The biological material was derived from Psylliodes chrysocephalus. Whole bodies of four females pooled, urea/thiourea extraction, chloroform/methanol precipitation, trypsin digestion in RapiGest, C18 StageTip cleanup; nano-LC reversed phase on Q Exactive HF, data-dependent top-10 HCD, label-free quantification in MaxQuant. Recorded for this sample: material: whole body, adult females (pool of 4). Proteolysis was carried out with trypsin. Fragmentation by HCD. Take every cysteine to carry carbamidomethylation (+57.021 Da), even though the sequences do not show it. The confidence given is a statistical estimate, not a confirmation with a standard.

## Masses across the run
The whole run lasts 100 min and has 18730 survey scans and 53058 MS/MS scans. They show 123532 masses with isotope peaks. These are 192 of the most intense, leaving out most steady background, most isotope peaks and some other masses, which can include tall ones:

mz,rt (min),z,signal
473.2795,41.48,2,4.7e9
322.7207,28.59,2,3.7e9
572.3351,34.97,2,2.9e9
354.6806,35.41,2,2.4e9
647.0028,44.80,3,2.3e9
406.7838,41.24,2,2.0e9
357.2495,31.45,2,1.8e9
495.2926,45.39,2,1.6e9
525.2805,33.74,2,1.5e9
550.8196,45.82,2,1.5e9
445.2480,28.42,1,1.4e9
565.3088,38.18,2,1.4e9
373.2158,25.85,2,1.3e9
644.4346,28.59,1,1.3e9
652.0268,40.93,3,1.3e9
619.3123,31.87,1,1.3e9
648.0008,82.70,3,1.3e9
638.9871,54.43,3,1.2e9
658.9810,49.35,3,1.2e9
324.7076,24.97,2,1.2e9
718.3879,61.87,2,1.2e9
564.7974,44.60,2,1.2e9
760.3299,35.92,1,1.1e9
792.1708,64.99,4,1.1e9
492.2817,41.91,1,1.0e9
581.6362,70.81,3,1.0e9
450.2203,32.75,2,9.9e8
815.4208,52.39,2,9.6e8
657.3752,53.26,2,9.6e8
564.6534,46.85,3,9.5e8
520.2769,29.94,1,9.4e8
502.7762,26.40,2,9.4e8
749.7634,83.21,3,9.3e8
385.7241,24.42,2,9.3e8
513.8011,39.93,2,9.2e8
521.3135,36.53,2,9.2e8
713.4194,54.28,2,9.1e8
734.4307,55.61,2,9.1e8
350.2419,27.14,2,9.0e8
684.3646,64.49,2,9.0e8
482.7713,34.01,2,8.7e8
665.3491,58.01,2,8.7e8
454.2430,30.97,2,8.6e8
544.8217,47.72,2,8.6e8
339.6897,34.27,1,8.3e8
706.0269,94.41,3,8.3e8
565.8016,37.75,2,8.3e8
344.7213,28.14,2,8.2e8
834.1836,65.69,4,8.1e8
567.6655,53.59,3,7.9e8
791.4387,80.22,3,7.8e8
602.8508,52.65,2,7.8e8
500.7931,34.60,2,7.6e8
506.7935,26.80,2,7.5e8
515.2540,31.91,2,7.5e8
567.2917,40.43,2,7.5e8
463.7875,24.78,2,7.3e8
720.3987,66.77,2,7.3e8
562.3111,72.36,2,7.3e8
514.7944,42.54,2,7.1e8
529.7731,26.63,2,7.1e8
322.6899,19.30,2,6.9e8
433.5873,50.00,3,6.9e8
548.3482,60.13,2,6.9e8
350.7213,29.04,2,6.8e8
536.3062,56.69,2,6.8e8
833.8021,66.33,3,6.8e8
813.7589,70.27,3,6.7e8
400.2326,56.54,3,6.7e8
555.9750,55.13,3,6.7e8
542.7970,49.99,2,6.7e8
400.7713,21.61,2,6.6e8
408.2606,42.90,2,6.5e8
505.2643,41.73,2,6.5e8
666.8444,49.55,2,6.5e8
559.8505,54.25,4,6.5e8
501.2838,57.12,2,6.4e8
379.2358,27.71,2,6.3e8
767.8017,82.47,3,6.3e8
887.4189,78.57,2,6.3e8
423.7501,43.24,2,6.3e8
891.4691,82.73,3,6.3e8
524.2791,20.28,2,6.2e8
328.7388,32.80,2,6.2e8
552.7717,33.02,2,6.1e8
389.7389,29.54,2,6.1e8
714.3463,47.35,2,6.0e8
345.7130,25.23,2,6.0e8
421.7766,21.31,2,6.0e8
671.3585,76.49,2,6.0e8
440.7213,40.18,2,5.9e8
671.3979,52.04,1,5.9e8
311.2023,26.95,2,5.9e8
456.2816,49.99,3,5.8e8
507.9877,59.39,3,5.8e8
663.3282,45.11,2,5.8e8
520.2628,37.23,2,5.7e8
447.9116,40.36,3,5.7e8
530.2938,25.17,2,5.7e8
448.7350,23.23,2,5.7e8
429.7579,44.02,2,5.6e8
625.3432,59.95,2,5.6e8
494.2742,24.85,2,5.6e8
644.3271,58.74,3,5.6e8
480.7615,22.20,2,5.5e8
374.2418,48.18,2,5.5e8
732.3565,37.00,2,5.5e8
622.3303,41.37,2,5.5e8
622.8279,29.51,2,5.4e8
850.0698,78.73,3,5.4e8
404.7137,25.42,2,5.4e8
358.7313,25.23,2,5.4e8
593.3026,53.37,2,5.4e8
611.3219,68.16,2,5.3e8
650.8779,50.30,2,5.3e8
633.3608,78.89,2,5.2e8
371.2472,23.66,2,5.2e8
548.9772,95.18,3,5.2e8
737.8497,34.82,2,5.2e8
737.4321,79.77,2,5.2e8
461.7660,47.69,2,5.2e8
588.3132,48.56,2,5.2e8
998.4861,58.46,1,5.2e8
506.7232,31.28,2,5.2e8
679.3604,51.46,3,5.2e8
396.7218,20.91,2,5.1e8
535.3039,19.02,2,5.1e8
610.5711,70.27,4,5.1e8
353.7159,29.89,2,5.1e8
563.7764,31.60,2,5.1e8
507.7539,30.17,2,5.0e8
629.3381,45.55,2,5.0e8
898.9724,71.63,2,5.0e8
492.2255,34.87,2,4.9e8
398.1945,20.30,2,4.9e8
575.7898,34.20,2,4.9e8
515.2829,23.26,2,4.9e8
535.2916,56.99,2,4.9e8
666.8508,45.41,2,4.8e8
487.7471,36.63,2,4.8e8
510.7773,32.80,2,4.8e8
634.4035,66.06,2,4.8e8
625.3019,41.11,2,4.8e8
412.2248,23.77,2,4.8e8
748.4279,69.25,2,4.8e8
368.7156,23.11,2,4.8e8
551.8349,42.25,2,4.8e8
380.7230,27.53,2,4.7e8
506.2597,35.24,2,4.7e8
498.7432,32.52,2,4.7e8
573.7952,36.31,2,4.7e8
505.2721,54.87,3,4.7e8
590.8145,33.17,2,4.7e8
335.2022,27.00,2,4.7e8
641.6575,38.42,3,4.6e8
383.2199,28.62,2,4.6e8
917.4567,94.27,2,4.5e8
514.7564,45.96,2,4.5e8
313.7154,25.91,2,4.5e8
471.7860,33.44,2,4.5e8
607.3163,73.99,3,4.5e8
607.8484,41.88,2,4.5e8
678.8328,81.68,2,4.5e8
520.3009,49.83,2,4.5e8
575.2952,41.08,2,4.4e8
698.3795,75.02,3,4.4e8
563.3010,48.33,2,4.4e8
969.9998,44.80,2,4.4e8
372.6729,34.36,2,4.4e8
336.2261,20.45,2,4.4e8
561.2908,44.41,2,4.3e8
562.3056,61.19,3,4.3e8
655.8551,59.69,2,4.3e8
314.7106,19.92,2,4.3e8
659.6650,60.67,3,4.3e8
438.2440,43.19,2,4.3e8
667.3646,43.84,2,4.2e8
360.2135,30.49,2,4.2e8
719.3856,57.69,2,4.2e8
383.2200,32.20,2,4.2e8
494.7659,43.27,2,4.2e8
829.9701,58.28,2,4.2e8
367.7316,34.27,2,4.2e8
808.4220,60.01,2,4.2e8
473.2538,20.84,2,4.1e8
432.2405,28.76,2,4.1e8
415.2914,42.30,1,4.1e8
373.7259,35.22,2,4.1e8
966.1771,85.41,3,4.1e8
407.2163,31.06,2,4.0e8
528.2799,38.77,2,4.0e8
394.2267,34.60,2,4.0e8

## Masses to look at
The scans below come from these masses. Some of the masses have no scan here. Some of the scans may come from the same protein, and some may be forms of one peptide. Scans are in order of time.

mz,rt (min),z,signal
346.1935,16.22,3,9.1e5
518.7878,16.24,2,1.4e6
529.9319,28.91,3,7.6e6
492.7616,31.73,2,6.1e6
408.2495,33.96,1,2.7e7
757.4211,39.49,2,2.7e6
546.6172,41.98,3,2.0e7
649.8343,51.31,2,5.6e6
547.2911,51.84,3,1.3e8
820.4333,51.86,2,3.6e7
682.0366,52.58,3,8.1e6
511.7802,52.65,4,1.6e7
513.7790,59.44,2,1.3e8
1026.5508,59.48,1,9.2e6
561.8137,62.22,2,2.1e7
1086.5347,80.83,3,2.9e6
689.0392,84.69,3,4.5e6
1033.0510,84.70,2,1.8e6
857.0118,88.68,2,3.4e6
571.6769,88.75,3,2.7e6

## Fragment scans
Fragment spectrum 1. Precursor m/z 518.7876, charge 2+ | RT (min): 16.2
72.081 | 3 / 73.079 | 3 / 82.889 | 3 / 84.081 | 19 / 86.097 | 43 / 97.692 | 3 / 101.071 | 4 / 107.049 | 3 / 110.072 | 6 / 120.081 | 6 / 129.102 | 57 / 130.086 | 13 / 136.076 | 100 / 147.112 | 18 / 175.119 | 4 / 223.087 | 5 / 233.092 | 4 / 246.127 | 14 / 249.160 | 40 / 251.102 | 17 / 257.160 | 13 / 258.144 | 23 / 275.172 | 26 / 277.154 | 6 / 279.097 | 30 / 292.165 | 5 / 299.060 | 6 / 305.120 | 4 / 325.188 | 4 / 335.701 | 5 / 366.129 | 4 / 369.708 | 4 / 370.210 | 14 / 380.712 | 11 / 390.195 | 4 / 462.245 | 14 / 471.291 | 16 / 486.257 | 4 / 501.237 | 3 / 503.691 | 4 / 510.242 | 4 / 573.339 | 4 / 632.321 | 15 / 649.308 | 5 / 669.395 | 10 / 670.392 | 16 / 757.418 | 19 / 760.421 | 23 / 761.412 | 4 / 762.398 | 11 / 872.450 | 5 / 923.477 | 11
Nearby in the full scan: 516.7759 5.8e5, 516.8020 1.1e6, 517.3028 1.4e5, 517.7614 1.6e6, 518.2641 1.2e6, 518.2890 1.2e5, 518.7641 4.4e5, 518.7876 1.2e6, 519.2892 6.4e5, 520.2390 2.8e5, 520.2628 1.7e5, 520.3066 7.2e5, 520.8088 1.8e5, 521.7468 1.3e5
Match: IYKLEDQK [high]
Annotation: 84.08 Imm-K-17; 86.10 Imm-L/I; 101.07 Imm-Q; 129.10 y1-18; 130.09 y1-17; 136.08 Imm-Y; 147.11 y1; 249.16 a2; 257.16 y2-18; 258.14 y2-17; 275.17 y2; 277.15 b2; 292.17 int. YK; 380.71 y6^2+; 390.20 y3; 462.25 y7^2+; 486.26 int. KLED; 501.24 y4-18; 632.32 y5; 760.42 y6; 762.40 b6; 872.45 b7-18; 923.48 y7

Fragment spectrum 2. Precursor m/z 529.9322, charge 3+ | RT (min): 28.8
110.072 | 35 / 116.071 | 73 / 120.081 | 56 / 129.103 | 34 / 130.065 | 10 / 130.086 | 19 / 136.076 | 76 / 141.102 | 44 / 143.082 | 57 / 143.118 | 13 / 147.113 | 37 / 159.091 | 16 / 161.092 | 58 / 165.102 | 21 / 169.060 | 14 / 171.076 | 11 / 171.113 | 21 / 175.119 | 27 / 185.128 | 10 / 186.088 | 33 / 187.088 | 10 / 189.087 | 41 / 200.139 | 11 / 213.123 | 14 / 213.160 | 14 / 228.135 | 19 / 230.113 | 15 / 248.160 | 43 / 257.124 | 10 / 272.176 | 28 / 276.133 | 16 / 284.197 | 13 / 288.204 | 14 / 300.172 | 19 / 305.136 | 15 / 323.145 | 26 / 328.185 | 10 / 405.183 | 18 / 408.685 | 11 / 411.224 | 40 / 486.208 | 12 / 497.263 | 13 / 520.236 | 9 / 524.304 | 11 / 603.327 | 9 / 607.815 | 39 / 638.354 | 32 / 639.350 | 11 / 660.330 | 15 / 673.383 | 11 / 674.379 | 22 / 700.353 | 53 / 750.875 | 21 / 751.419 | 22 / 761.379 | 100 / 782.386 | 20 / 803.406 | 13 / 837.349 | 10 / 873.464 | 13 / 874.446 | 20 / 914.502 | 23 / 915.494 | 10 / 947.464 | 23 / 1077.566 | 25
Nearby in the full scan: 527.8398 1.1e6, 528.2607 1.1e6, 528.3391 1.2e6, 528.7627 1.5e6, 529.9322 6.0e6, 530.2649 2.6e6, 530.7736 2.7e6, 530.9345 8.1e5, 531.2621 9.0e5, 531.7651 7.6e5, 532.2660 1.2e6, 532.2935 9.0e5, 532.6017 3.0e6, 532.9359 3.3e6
Match: STGQHYYLNIYTK [high]
Annotation: 110.07 Imm-H; 116.07 y2-17^2+; 129.10 y1-18; 130.09 y1-17; 136.08 Imm-Y; 147.11 y1; 161.09 a2; 171.08 b2-18; 186.09 int. GQ; 189.09 b2; 200.14 int. LN-28; 228.14 int. LN; 248.16 y2; 323.15 int. GQH; 411.22 y3; 486.21 int. GQHY; 524.30 y4; 607.82 y9^2+; 638.35 y5; 700.35 y11^2+; 750.88 y12^2+; 837.35 b7; 914.50 y7; 1077.57 y8

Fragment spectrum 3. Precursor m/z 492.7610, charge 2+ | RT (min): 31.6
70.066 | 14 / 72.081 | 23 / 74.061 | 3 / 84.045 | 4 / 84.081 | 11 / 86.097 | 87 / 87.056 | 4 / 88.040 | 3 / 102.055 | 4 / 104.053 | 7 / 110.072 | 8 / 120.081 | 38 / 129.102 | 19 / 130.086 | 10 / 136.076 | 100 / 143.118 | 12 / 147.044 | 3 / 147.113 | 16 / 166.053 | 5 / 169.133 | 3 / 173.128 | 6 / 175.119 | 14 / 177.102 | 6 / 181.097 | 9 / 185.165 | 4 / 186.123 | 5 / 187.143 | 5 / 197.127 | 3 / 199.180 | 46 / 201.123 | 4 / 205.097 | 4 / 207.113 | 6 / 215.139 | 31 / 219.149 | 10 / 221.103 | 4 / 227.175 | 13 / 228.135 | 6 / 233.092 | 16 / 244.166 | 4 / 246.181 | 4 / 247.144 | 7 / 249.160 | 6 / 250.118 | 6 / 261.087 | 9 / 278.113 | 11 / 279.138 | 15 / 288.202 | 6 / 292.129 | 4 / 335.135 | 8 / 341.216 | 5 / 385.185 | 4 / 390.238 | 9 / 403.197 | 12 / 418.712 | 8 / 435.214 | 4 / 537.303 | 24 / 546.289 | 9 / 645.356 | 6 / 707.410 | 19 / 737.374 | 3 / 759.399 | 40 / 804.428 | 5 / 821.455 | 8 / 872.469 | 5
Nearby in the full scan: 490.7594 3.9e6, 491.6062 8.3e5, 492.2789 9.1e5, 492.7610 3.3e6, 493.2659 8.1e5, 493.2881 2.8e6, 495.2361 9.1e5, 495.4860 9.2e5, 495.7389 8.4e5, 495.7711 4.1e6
Match: YNGIFGSVK [high]
Annotation: 72.08 Imm-V; 84.08 Imm-K-17; 86.10 Imm-L/I; 87.06 Imm-N; 120.08 Imm-F; 129.10 y1-18; 130.09 y1-17; 136.08 Imm-Y; 147.11 y1; 177.10 int. FG-28; 205.10 int. FG; 246.18 y2; 250.12 a2; 261.09 b2-17; 278.11 b2; 292.13 int. FGS; 335.14 b3; 390.24 y4; 537.30 y5; 707.41 y7; 804.43 y8-17; 821.46 y8

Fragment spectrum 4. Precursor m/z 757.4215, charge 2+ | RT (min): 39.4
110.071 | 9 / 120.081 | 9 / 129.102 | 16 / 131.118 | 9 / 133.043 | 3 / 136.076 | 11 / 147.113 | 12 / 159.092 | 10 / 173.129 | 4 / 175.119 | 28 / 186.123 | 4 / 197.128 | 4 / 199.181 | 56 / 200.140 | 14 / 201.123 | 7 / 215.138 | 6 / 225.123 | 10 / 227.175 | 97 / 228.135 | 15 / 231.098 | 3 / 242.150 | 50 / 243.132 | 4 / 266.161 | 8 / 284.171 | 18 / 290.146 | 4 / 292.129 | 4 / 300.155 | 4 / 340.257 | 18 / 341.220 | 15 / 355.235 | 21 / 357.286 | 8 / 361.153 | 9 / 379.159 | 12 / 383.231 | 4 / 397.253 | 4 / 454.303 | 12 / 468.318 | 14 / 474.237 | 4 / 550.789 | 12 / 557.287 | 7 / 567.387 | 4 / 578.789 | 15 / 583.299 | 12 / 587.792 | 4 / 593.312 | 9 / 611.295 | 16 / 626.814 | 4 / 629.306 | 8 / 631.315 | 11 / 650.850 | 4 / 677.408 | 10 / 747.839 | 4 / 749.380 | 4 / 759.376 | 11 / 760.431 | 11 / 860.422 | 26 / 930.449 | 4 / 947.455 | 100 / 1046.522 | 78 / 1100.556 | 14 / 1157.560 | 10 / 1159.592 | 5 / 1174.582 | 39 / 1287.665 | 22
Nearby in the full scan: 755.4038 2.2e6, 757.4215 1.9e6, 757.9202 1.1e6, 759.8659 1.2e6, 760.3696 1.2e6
Match: ILLQVSTQNNLDR [high]
Annotation: 175.12 y1; 199.18 a2; 200.14 int. QV-28; 227.18 b2; 228.14 int. QV; 242.15 int. LQ; 290.15 y2; 340.26 b3; 341.22 int. LQV; 355.24 int. LLQ; 454.30 int. LLQV; 468.32 b4; 567.39 b5; 578.79 y10-18^2+; 587.79 y10^2+; 631.32 y5; 759.38 y6; 860.42 y7; 947.46 y8; 1046.52 y9; 1157.56 y10-17; 1174.58 y10; 1287.67 y11

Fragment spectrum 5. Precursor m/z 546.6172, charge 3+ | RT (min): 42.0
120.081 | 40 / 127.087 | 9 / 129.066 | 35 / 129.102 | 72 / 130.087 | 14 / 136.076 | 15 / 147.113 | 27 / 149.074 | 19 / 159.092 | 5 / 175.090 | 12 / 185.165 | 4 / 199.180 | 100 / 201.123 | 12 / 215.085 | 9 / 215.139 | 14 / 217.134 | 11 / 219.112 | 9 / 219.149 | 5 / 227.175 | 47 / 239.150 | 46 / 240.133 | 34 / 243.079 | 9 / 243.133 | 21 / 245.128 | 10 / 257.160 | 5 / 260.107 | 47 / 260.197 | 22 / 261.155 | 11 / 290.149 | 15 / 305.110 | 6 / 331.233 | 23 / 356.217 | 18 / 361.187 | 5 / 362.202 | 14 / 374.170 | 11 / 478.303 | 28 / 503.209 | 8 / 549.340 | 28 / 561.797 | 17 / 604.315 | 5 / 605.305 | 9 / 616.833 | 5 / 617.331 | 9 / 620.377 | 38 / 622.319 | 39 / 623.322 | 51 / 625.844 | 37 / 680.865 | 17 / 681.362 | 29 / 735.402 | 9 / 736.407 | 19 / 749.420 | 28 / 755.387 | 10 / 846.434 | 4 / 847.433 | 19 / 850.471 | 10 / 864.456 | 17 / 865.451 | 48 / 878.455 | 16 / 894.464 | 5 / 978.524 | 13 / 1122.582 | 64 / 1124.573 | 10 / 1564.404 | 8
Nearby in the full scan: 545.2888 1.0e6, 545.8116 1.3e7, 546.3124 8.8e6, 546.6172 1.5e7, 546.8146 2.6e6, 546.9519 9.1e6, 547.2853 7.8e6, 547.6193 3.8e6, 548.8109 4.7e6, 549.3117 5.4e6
Match: GAMQKPFEEAAFALK [high]
Annotation: 120.08 Imm-F; 129.07 b2; 129.10 y1-18; 130.09 y1-17; 147.11 y1; 260.11 b3; 260.20 y2; 290.15 int. AAF; 331.23 y3; 361.19 int. AAFA; 374.17 int. PFE; 478.30 y4; 549.34 y5; 561.80 y10^2+; 616.83 y11-18^2+; 617.33 y11-17^2+; 620.38 y6; 625.84 y11^2+; 680.87 y12-18^2+; 681.36 y12-17^2+; 749.42 y7; 755.39 y13^2+; 878.46 y8; 1122.58 y10
Further peaks fit a co-eluting peptide: LLELPYTNK, 2+, precursor 545.81. Ions: 227.18 b2; 261.16 y2; 356.22 b3; 362.20 y3; 622.32 y5; 735.40 y6

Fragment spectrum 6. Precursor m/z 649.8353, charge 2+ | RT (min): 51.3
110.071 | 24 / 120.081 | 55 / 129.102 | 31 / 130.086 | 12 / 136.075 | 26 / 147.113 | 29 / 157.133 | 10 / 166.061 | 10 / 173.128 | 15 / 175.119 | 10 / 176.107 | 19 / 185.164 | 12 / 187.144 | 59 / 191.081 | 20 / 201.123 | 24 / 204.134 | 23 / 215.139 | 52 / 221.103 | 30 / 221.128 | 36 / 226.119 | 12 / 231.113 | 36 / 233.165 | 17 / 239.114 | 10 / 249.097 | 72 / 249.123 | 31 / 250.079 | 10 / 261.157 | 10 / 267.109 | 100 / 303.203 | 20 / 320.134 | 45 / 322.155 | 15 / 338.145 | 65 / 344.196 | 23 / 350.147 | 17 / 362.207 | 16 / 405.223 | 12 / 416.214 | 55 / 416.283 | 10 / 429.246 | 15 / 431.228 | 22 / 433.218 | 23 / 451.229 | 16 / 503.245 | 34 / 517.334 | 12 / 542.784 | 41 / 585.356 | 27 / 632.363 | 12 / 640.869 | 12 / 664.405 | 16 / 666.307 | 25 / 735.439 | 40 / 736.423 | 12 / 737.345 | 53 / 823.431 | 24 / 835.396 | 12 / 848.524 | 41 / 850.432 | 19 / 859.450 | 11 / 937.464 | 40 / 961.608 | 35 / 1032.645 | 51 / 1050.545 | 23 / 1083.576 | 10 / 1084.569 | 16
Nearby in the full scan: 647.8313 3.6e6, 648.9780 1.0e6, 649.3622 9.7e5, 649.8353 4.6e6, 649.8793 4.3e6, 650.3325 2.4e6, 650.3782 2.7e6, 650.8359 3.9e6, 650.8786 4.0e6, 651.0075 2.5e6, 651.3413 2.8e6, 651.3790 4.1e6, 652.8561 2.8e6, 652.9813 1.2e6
Match: FTLSIAYSPDGK [high]
Annotation: 120.08 Imm-F; 129.10 y1-18; 130.09 y1-17; 136.08 Imm-Y; 147.11 y1; 204.13 y2; 221.13 a2; 231.11 b2-18; 249.12 b2; 344.20 b3-18; 362.21 b3; 416.21 y4; 431.23 b4-18; 503.25 y5; 666.31 y6; 737.35 y7; 850.43 y8; 937.46 y9; 1050.55 y10

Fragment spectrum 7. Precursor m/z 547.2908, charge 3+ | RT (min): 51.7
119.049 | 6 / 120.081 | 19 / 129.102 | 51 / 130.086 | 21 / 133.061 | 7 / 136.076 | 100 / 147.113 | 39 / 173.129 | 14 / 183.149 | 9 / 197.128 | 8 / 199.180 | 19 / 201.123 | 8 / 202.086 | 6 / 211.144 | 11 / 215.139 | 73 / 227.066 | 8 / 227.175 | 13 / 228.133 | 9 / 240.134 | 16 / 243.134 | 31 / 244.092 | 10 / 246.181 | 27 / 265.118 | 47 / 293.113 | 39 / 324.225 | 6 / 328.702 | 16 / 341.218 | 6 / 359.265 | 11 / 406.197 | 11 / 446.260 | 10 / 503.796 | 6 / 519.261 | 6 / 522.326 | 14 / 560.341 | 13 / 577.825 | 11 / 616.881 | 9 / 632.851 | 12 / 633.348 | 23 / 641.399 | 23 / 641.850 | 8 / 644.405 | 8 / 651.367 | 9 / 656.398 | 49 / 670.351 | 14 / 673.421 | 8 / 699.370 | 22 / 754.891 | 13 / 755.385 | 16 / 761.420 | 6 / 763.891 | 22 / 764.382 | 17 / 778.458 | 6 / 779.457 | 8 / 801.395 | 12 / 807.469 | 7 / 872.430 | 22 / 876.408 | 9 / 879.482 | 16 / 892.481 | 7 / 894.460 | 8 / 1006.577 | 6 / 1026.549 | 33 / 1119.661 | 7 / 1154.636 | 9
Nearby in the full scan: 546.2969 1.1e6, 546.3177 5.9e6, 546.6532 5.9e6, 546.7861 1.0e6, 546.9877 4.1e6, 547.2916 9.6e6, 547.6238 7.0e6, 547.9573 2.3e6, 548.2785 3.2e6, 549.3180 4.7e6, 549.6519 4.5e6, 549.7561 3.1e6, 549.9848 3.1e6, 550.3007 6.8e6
Match: LEDQKFDLEYLVK [high]
Annotation: 120.08 Imm-F; 129.10 y1-18; 130.09 y1-17; 136.08 Imm-Y; 147.11 y1; 215.14 a2; 243.13 b2; 244.09 int. DQ; 246.18 y2; 265.12 int. EY-28; 293.11 int. EY; 359.27 y3; 406.20 int. LEY; 522.33 y4; 577.83 y9^2+; 632.85 y10-18^2+; 633.35 y10-17^2+; 641.85 y10^2+; 651.37 y5; 699.37 y11^2+; 754.89 y12-18^2+; 763.89 y12^2+; 876.41 b7; 879.48 y7; 1026.55 y8; 1154.64 y9

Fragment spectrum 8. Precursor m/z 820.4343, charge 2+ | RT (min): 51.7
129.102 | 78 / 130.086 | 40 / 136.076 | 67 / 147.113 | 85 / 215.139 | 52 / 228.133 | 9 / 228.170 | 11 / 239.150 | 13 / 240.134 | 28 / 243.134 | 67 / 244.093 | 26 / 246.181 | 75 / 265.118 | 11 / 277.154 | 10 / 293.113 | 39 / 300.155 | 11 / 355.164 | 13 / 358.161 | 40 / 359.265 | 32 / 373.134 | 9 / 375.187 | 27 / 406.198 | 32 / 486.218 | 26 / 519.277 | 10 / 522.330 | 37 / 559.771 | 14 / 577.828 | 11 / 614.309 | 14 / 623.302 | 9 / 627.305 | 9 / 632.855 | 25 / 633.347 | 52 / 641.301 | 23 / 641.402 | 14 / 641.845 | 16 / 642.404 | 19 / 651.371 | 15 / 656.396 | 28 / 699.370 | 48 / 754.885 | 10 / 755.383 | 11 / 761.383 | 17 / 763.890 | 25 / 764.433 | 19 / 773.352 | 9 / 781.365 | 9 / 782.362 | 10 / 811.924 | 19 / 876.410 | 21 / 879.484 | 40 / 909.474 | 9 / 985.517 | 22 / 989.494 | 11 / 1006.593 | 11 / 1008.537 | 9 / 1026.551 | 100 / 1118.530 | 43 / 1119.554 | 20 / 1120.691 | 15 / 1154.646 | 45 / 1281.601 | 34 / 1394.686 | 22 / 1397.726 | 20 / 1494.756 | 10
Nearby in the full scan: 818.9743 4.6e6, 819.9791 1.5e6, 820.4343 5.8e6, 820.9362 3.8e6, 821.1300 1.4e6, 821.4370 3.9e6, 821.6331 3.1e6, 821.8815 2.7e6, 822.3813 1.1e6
Same neutral mass as scan 7, at another charge and at about the same time. The peaks in common include that scan's y4, y5, y7, y8, y9, y9^2+, y11^2+ and y12^2+.
Match: LEDQKFDLEYLVK [high]
Annotation: 129.10 y1-18; 130.09 y1-17; 136.08 Imm-Y; 147.11 y1; 215.14 a2; 228.17 y2-18; 243.13 b2; 244.09 int. DQ; 246.18 y2; 265.12 int. EY-28; 277.15 int. YL; 293.11 int. EY; 358.16 b3; 359.27 y3; 373.13 int. EDQ; 406.20 int. LEY; 486.22 b4; 522.33 y4; 559.77 b9^2+; 577.83 y9^2+; 614.31 b5; 632.86 y10-18^2+; 633.35 y10-17^2+; 641.30 b10^2+; 651.37 y5; 699.37 y11^2+; 754.89 y12-18^2+; 755.38 y12-17^2+; 761.38 b6; 763.89 y12^2+; 811.92 precursor-17^2+; 876.41 b7; 879.48 y7; 989.49 b8; 1008.54 y8-18; 1026.55 y8; 1118.53 b9; 1154.65 y9; 1281.60 b10; 1394.69 b11; 1397.73 y11

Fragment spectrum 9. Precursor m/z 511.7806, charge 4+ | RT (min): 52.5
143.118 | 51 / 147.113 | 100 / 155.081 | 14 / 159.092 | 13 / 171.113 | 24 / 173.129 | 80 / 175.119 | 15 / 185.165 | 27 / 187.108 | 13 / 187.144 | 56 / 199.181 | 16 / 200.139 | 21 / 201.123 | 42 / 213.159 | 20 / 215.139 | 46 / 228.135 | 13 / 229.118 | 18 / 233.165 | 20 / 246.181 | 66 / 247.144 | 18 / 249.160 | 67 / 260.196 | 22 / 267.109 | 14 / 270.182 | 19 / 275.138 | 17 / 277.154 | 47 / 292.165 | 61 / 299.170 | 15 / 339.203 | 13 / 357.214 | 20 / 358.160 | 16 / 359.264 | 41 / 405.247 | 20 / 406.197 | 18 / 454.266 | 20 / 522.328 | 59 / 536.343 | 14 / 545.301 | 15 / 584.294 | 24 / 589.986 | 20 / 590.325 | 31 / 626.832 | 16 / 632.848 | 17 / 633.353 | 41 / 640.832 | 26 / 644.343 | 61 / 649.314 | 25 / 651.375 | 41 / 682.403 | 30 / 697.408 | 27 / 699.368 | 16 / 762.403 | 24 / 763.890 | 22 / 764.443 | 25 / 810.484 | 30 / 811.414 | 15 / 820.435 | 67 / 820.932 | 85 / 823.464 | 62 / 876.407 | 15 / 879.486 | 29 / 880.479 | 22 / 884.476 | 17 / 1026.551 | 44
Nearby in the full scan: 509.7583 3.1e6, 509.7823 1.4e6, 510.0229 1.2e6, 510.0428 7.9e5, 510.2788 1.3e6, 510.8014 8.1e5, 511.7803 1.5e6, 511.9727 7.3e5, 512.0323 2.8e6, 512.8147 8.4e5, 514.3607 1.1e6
Relative to scan 8, this peptide measures about 404.24 Da heavier. Shared peaks include scan 8's y2, y3, y4, y5, y7, y8, y11^2+ and y12^2+. Moved by the same mass: scan 8's b3 to 762.40 (b6 here).
Match: IYKLEDQKFDLEYLVK [high]
Annotation: 147.11 y1; 185.17 int. LV-28; 201.12 int. DL-28; 213.16 int. LV; 229.12 int. DL; 246.18 y2; 249.16 a2; 277.15 b2; 292.17 int. YK; 358.16 int. LED; 359.26 y3; 405.25 b3; 406.20 int. LEY; 522.33 y4; 589.99 y14^3+; 590.33 y14^3+ iso1; 632.85 y10-18^2+; 633.35 y5-18; 640.83 b10^2+; 644.34 y15^3+; 651.38 y5; 699.37 y11^2+; 762.40 b6; 763.89 y12^2+; 764.44 y6; 811.41 y13-18^2+; 820.44 y13^2+; 820.93 y13^2+ iso1; 879.49 y7; 884.48 y14^2+; 1026.55 y8

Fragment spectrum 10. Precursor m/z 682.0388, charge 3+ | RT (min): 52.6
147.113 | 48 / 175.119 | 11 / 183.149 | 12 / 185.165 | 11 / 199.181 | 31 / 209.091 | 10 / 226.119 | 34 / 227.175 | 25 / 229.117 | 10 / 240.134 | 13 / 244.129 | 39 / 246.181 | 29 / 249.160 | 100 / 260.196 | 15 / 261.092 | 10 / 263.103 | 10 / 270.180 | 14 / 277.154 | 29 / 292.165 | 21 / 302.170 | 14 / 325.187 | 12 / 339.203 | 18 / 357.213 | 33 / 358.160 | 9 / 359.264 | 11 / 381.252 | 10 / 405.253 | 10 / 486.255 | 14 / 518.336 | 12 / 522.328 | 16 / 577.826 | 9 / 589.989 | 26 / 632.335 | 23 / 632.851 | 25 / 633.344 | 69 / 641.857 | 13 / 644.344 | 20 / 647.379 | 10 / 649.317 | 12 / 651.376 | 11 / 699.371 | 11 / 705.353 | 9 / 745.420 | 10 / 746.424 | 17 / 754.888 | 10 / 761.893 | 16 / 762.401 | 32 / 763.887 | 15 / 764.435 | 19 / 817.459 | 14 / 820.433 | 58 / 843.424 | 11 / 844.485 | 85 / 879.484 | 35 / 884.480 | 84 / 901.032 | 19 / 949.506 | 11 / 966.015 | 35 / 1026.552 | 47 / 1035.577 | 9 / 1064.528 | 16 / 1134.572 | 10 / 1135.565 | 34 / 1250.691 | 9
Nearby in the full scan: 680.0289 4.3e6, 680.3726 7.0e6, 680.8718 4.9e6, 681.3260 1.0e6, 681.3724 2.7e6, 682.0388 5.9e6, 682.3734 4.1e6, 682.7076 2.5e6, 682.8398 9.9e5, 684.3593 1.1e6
Same neutral mass as scan 9, at another charge and at about the same time. Recurring here: scan 9's y7, y8, y11^2+, y12^2+, y13^2+, y14^2+, y14^3+ and y15^3+.
Match: IYKLEDQKFDLEYLVK [high]
Annotation: 147.11 y1; 229.12 int. DL; 246.18 y2; 249.16 a2; 263.10 int. FD; 277.15 b2; 292.17 int. YK; 358.16 int. LED; 359.26 y3; 405.25 b3; 486.26 int. KLED; 518.34 b4; 522.33 y4; 577.83 y9^2+; 589.99 y14^3+; 632.85 y10-18^2+; 633.34 y10-17^2+; 641.86 y10^2+; 644.34 y15^3+; 647.38 b5; 651.38 y5; 699.37 y11^2+; 754.89 y12-18^2+; 761.89 b12^2+; 762.40 b6; 763.89 y12^2+; 820.43 y13^2+; 843.42 b13^2+; 879.48 y7; 884.48 y14^2+; 949.51 b15^2+; 966.02 y15^2+; 1026.55 y8

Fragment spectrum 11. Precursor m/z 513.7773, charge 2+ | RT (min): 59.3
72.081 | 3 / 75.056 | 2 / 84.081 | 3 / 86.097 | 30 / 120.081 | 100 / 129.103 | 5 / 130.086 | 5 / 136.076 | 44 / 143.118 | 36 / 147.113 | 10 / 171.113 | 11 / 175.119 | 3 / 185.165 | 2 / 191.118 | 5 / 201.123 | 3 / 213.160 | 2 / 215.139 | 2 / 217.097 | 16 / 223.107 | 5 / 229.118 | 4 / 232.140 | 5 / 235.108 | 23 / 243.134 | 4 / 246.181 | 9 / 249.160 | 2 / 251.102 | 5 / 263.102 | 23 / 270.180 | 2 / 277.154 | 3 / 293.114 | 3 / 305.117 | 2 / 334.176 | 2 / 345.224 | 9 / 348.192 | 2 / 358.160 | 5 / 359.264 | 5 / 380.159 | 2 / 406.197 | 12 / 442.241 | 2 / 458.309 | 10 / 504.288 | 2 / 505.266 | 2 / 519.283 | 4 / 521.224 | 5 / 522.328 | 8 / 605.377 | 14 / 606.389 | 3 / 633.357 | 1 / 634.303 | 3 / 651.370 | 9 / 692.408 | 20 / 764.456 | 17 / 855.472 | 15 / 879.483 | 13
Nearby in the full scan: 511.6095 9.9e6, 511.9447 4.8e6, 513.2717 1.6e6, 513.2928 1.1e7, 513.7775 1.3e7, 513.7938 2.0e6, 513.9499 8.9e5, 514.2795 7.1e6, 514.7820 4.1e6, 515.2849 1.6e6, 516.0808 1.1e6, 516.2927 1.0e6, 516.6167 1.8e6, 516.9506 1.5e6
Compared with scan 7, this peptide measures about 613.31 Da lighter. Recurring here: scan 7's y1, y2, y3, y4, y5 and y7. Shifted by that mass: scan 7's b7 to 263.10 (b2 here).
Match: FDLEYLVK [high]
Annotation: 72.08 Imm-V; 84.08 Imm-K-17; 86.10 Imm-L/I; 120.08 Imm-F; 129.10 y1-18; 130.09 y1-17; 136.08 Imm-Y; 147.11 y1; 185.17 int. LV-28; 201.12 int. DL-28; 213.16 int. LV; 215.14 int. LE-28; 229.12 int. DL; 235.11 a2; 243.13 int. LE; 246.18 y2; 249.16 int. YL-28; 263.10 b2; 277.15 int. YL; 293.11 int. EY; 348.19 a3; 358.16 int. DLE; 359.26 y3; 406.20 int. LEY; 505.27 precursor-17^2+; 519.28 int. LEYL; 521.22 int. DLEY; 522.33 y4; 633.36 y5-18; 651.37 y5; 764.46 y6; 879.48 y7
Further peaks fit a co-eluting peptide: GIYSFLIGR, 2+, precursor 513.29. Ions: 171.11 b2; 175.12 y1; 232.14 y2; 334.18 b3; 345.22 y3; 458.31 y4; 605.38 y5; 692.41 y6; 855.47 y7

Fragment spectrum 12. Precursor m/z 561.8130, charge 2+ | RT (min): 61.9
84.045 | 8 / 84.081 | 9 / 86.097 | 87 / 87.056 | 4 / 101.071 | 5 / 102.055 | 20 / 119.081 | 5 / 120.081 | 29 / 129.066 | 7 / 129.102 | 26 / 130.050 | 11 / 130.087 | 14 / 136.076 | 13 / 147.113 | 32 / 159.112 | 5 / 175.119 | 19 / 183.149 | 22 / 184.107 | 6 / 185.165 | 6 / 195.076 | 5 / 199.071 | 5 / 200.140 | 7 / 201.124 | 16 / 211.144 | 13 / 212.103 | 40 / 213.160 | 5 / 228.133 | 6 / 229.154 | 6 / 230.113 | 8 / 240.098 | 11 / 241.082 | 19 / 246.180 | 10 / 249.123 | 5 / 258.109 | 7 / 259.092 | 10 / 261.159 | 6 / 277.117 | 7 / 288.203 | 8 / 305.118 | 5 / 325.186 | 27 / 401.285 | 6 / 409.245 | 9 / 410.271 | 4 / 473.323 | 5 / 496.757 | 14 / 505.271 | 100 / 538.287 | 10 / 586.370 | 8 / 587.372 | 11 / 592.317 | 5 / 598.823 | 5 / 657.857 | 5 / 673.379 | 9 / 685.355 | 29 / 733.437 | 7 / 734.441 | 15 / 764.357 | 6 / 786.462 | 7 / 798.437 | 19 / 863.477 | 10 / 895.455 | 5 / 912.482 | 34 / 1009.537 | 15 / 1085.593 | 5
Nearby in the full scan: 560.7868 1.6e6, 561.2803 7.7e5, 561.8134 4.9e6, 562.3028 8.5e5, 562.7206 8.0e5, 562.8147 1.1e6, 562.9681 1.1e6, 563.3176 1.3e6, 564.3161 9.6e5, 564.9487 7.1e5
Match: LPNIFEYVK [high]
Annotation: 84.05 Imm-E-18; 84.08 Imm-K-17; 86.10 Imm-L/I; 87.06 Imm-N; 102.06 Imm-E; 120.08 Imm-F; 129.10 y1-18; 130.09 y1-17; 136.08 Imm-Y; 147.11 y1; 183.15 a2; 184.11 int. PN-28; 200.14 int. NI-28; 211.14 b2; 212.10 int. PN; 228.13 int. NI; 229.15 y2-17; 246.18 y2; 249.12 int. FE-28; 261.16 int. IF; 277.12 int. FE; 325.19 b3; 409.25 y3; 496.76 y8-17^2+; 505.27 y8^2+; 538.29 y4; 685.36 y5; 764.36 int. PNIFEY; 798.44 y6; 895.46 y7-17; 912.48 y7; 1009.54 y8

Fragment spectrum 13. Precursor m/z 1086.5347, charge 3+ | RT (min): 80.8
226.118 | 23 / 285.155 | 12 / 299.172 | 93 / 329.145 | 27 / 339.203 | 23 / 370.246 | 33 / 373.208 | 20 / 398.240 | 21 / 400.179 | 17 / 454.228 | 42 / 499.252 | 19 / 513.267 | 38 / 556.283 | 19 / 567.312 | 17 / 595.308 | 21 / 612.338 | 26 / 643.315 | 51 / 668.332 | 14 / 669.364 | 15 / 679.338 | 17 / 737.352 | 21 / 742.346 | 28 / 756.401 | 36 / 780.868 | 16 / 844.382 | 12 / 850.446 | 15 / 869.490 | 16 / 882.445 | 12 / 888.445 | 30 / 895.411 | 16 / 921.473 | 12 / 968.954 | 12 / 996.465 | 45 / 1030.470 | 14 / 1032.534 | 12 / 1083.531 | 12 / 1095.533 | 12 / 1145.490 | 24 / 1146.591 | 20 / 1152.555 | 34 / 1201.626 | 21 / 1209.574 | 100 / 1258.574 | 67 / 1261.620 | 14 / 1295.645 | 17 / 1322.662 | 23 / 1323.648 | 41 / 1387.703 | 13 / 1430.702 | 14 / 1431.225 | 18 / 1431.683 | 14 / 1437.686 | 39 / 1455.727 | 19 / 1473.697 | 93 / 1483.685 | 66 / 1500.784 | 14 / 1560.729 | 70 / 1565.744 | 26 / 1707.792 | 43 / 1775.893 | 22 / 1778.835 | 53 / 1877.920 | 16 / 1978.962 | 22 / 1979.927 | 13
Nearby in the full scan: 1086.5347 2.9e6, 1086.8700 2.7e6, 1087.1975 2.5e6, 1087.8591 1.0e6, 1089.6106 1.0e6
Match: IANVDVGPVDLWTVAFSPDDNYIISGSHAGK [fairly high]
Annotation: 285.16 int. ANV; 299.17 b3; 329.15 int. NVD; 370.25 a4; 398.24 b4; 513.27 b5; 556.28 y6; 595.31 b6-17; 612.34 b6; 643.32 y7; 669.36 b7; 737.35 y14^2+; 756.40 y8; 780.87 y15^2+; 869.49 y9; 1146.59 y11; 1261.62 y12; 1323.65 y25^2+; 1430.70 y27^2+; 1473.70 y14; 1560.73 y15; 1707.79 y16; 1778.84 y17; 1877.92 y18; 1978.96 y19

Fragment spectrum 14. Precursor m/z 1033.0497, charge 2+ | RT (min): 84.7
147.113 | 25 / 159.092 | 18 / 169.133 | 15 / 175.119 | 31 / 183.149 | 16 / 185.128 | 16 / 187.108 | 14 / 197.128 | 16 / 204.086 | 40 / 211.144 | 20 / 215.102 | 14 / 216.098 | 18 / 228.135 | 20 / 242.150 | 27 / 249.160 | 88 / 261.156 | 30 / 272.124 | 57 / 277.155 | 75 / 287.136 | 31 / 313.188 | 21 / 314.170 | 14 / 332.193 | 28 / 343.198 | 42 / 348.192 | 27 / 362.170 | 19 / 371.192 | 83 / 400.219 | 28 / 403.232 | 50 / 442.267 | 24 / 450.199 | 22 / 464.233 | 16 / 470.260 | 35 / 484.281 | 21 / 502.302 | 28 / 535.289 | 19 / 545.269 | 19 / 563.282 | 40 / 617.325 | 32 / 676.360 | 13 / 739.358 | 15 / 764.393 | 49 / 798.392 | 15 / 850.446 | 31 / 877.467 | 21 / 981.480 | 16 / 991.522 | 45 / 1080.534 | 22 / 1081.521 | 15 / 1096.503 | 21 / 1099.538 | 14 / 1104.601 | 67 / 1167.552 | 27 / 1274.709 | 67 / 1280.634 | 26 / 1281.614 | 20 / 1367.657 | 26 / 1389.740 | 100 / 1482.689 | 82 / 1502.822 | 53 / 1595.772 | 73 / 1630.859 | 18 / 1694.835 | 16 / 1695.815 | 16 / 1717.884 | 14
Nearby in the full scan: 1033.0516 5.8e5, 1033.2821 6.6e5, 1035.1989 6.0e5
Match: YIASGAIDGIINIFDVAANK [high]
Annotation: 147.11 y1; 185.13 int. IA; 187.11 int. DV-28; 215.10 int. DV; 216.10 int. ASG; 228.14 int. IN; 242.15 int. GAI; 249.16 a2; 261.16 y2; 277.16 b2; 287.14 int. ASGA; 332.19 y3; 348.19 b3; 362.17 int. FDV; 403.23 y4; 502.30 y5; 535.29 a6; 545.27 b6-18; 563.28 b6; 617.33 y6; 676.36 b7; 764.39 y7; 850.45 y17-18^2+; 991.52 y9; 1104.60 y10; 1274.71 y12; 1389.74 y13; 1502.82 y14

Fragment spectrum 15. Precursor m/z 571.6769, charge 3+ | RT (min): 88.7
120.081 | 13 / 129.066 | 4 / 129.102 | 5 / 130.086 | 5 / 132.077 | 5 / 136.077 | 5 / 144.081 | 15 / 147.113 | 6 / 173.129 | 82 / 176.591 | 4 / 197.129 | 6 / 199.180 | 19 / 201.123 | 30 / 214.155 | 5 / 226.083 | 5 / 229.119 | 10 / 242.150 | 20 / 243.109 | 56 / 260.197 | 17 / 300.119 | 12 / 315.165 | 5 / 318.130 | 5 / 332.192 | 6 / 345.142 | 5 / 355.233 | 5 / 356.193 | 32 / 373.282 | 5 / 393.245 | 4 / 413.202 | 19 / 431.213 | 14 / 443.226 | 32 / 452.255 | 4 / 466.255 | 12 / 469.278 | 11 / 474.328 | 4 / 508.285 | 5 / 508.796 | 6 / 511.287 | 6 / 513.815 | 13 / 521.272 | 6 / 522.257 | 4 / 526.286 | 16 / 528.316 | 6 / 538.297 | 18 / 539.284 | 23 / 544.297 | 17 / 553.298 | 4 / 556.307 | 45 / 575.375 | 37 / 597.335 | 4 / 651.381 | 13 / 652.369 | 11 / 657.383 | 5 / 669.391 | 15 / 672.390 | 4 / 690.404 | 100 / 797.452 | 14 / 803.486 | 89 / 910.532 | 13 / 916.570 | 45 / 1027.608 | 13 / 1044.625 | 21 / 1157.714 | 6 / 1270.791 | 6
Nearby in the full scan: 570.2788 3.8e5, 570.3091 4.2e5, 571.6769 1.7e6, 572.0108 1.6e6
Match: SINQLLQIIDTTLLK [high]
Annotation: 129.10 y1-18; 130.09 y1-17; 147.11 y1; 173.13 a2; 201.12 b2; 214.16 int. QL-28; 229.12 int. ID; 242.15 int. QL; 243.11 int. NQ; 260.20 y2; 300.12 int. DTT-18; 315.17 b3; 318.13 int. DTT; 355.23 int. QLL; 356.19 int. INQ; 373.28 y3; 393.25 y7-18^2+; 431.21 int. IDTT; 443.23 b4; 469.28 int. INQL; 474.33 y4; 513.82 y9-18^2+; 528.32 a5; 538.30 b5-18; 539.28 b5-17; 556.31 b5; 575.38 y5; 651.38 b6-18; 652.37 b6-17; 669.39 b6; 672.39 y6-18; 690.40 y6; 797.45 b7; 803.49 y7; 910.53 b8; 916.57 y8; 1027.61 y9-17; 1044.63 y9; 1157.71 y10; 1270.79 y11

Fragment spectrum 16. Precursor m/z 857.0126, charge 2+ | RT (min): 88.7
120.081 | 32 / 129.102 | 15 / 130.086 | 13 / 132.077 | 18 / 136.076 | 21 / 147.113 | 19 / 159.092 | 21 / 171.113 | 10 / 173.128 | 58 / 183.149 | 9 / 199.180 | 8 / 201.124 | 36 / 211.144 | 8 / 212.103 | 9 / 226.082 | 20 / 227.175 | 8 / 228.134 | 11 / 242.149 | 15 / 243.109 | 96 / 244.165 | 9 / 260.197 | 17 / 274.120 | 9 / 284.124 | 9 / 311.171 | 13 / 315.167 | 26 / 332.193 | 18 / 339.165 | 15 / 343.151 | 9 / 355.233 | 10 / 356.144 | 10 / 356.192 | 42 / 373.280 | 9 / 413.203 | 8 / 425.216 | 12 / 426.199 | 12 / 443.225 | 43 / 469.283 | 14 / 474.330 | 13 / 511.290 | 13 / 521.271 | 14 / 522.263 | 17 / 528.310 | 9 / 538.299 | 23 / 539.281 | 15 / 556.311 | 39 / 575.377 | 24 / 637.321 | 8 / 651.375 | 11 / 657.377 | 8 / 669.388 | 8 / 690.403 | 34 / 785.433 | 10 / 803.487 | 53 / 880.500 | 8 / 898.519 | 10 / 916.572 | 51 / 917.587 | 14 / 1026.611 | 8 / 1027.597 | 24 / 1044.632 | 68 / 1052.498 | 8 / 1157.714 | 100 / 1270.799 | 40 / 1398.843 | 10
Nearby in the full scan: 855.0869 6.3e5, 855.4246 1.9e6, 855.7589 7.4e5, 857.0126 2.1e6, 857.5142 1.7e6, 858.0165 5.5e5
Same neutral mass as scan 15, at another charge and at about the same time. Recurring here: that scan's y4, y5, y6, y7, y8, y9, y10 and y11.
Match: SINQLLQIIDTTLLK [high]
Annotation: 129.10 y1-18; 130.09 y1-17; 147.11 y1; 173.13 a2; 199.18 int. LL-28; 201.12 b2; 227.18 int. LL; 228.13 int. IN; 242.15 int. QL; 243.11 int. NQ; 260.20 y2; 315.17 b3; 355.23 int. QLL; 356.19 int. INQ; 373.28 y3; 425.22 b4-18; 426.20 b4-17; 443.23 b4; 474.33 y4; 538.30 b5-18; 539.28 b5-17; 556.31 b5; 575.38 y5; 669.39 b6; 690.40 y6; 803.49 y7; 916.57 y8; 1027.60 y9-17; 1044.63 y9; 1157.71 y10; 1270.80 y11

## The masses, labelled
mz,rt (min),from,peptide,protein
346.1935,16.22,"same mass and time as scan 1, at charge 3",IYKLEDQK,Troponin I (A0A9P0G8B0)
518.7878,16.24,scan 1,IYKLEDQK,Troponin I (A0A9P0G8B0)
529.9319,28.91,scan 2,STGQHYYLNIYTK,Peptidyl-prolyl cis-trans isomerase (A0A9P0CI30)
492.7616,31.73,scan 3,YNGIFGSVK,Mitochondrial carrier-like protein 2 (A0A9P0CFD0)
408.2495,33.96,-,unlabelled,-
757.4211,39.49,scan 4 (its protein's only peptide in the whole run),ILLQVSTQNNLDR,DENN domain-containing protein Crag (A0A9P0D8B0) (rests on one peptide)
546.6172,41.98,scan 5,GAMQKPFEEAAFALK,Peptidyl-prolyl cis-trans isomerase (A0A9P0CI30)
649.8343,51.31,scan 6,FTLSIAYSPDGK,WD repeat-containing protein 61 (A0A9P0DDE3)
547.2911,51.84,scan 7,LEDQKFDLEYLVK,Troponin I (A0A9P0G8B0)
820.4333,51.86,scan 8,LEDQKFDLEYLVK,Troponin I (A0A9P0G8B0)
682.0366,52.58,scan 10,IYKLEDQKFDLEYLVK,Troponin I (A0A9P0G8B0)
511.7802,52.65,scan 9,IYKLEDQKFDLEYLVK,Troponin I (A0A9P0G8B0)
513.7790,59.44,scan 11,FDLEYLVK,Troponin I (A0A9P0G8B0)
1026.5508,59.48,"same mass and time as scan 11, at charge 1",FDLEYLVK,Troponin I (A0A9P0G8B0)
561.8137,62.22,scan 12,LPNIFEYVK,Mitochondrial carrier-like protein 2 (A0A9P0CFD0)
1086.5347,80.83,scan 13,IANVDVGPVDLWTVAFSPDDNYIISGSHAGK,WD repeat-containing protein 61 (A0A9P0DDE3)
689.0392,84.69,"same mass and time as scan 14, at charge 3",YIASGAIDGIINIFDVAANK,WD repeat-containing protein 61 (A0A9P0DDE3)
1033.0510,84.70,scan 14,YIASGAIDGIINIFDVAANK,WD repeat-containing protein 61 (A0A9P0DDE3)
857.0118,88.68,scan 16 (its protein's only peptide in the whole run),SINQLLQIIDTTLLK,CNH domain-containing protein (A0A9P0CYL0) (rests on one peptide)
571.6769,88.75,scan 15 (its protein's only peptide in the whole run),SINQLLQIIDTTLLK,CNH domain-containing protein (A0A9P0CYL0) (rests on one peptide)

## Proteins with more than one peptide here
- Scans 1, 7, 8, 9, 10 and 11: 4 peptides of Troponin I (PSYICH_LOCUS2233, A0A9P0G8B0). These scans cover residues 103-118 of its 569 residues.
- Scans 2 and 5: 2 peptides of Peptidyl-prolyl cis-trans isomerase (PSYICH_LOCUS1779, A0A9P0CI30). These scans cover residues 17-29 and 124-138 of its 159 residues.
- Scans 3 and 12: 2 peptides of Mitochondrial carrier-like protein 2 (PSYICH_LOCUS2325, A0A9P0CFD0). These scans cover residues 55-63 and 159-167 of its 307 residues.
- Scans 6, 13 and 14: 3 peptides of WD repeat-containing protein 61 (PSYICH_LOCUS14868, A0A9P0DDE3). These scans cover residues 120-150 and 171-202 of its 326 residues.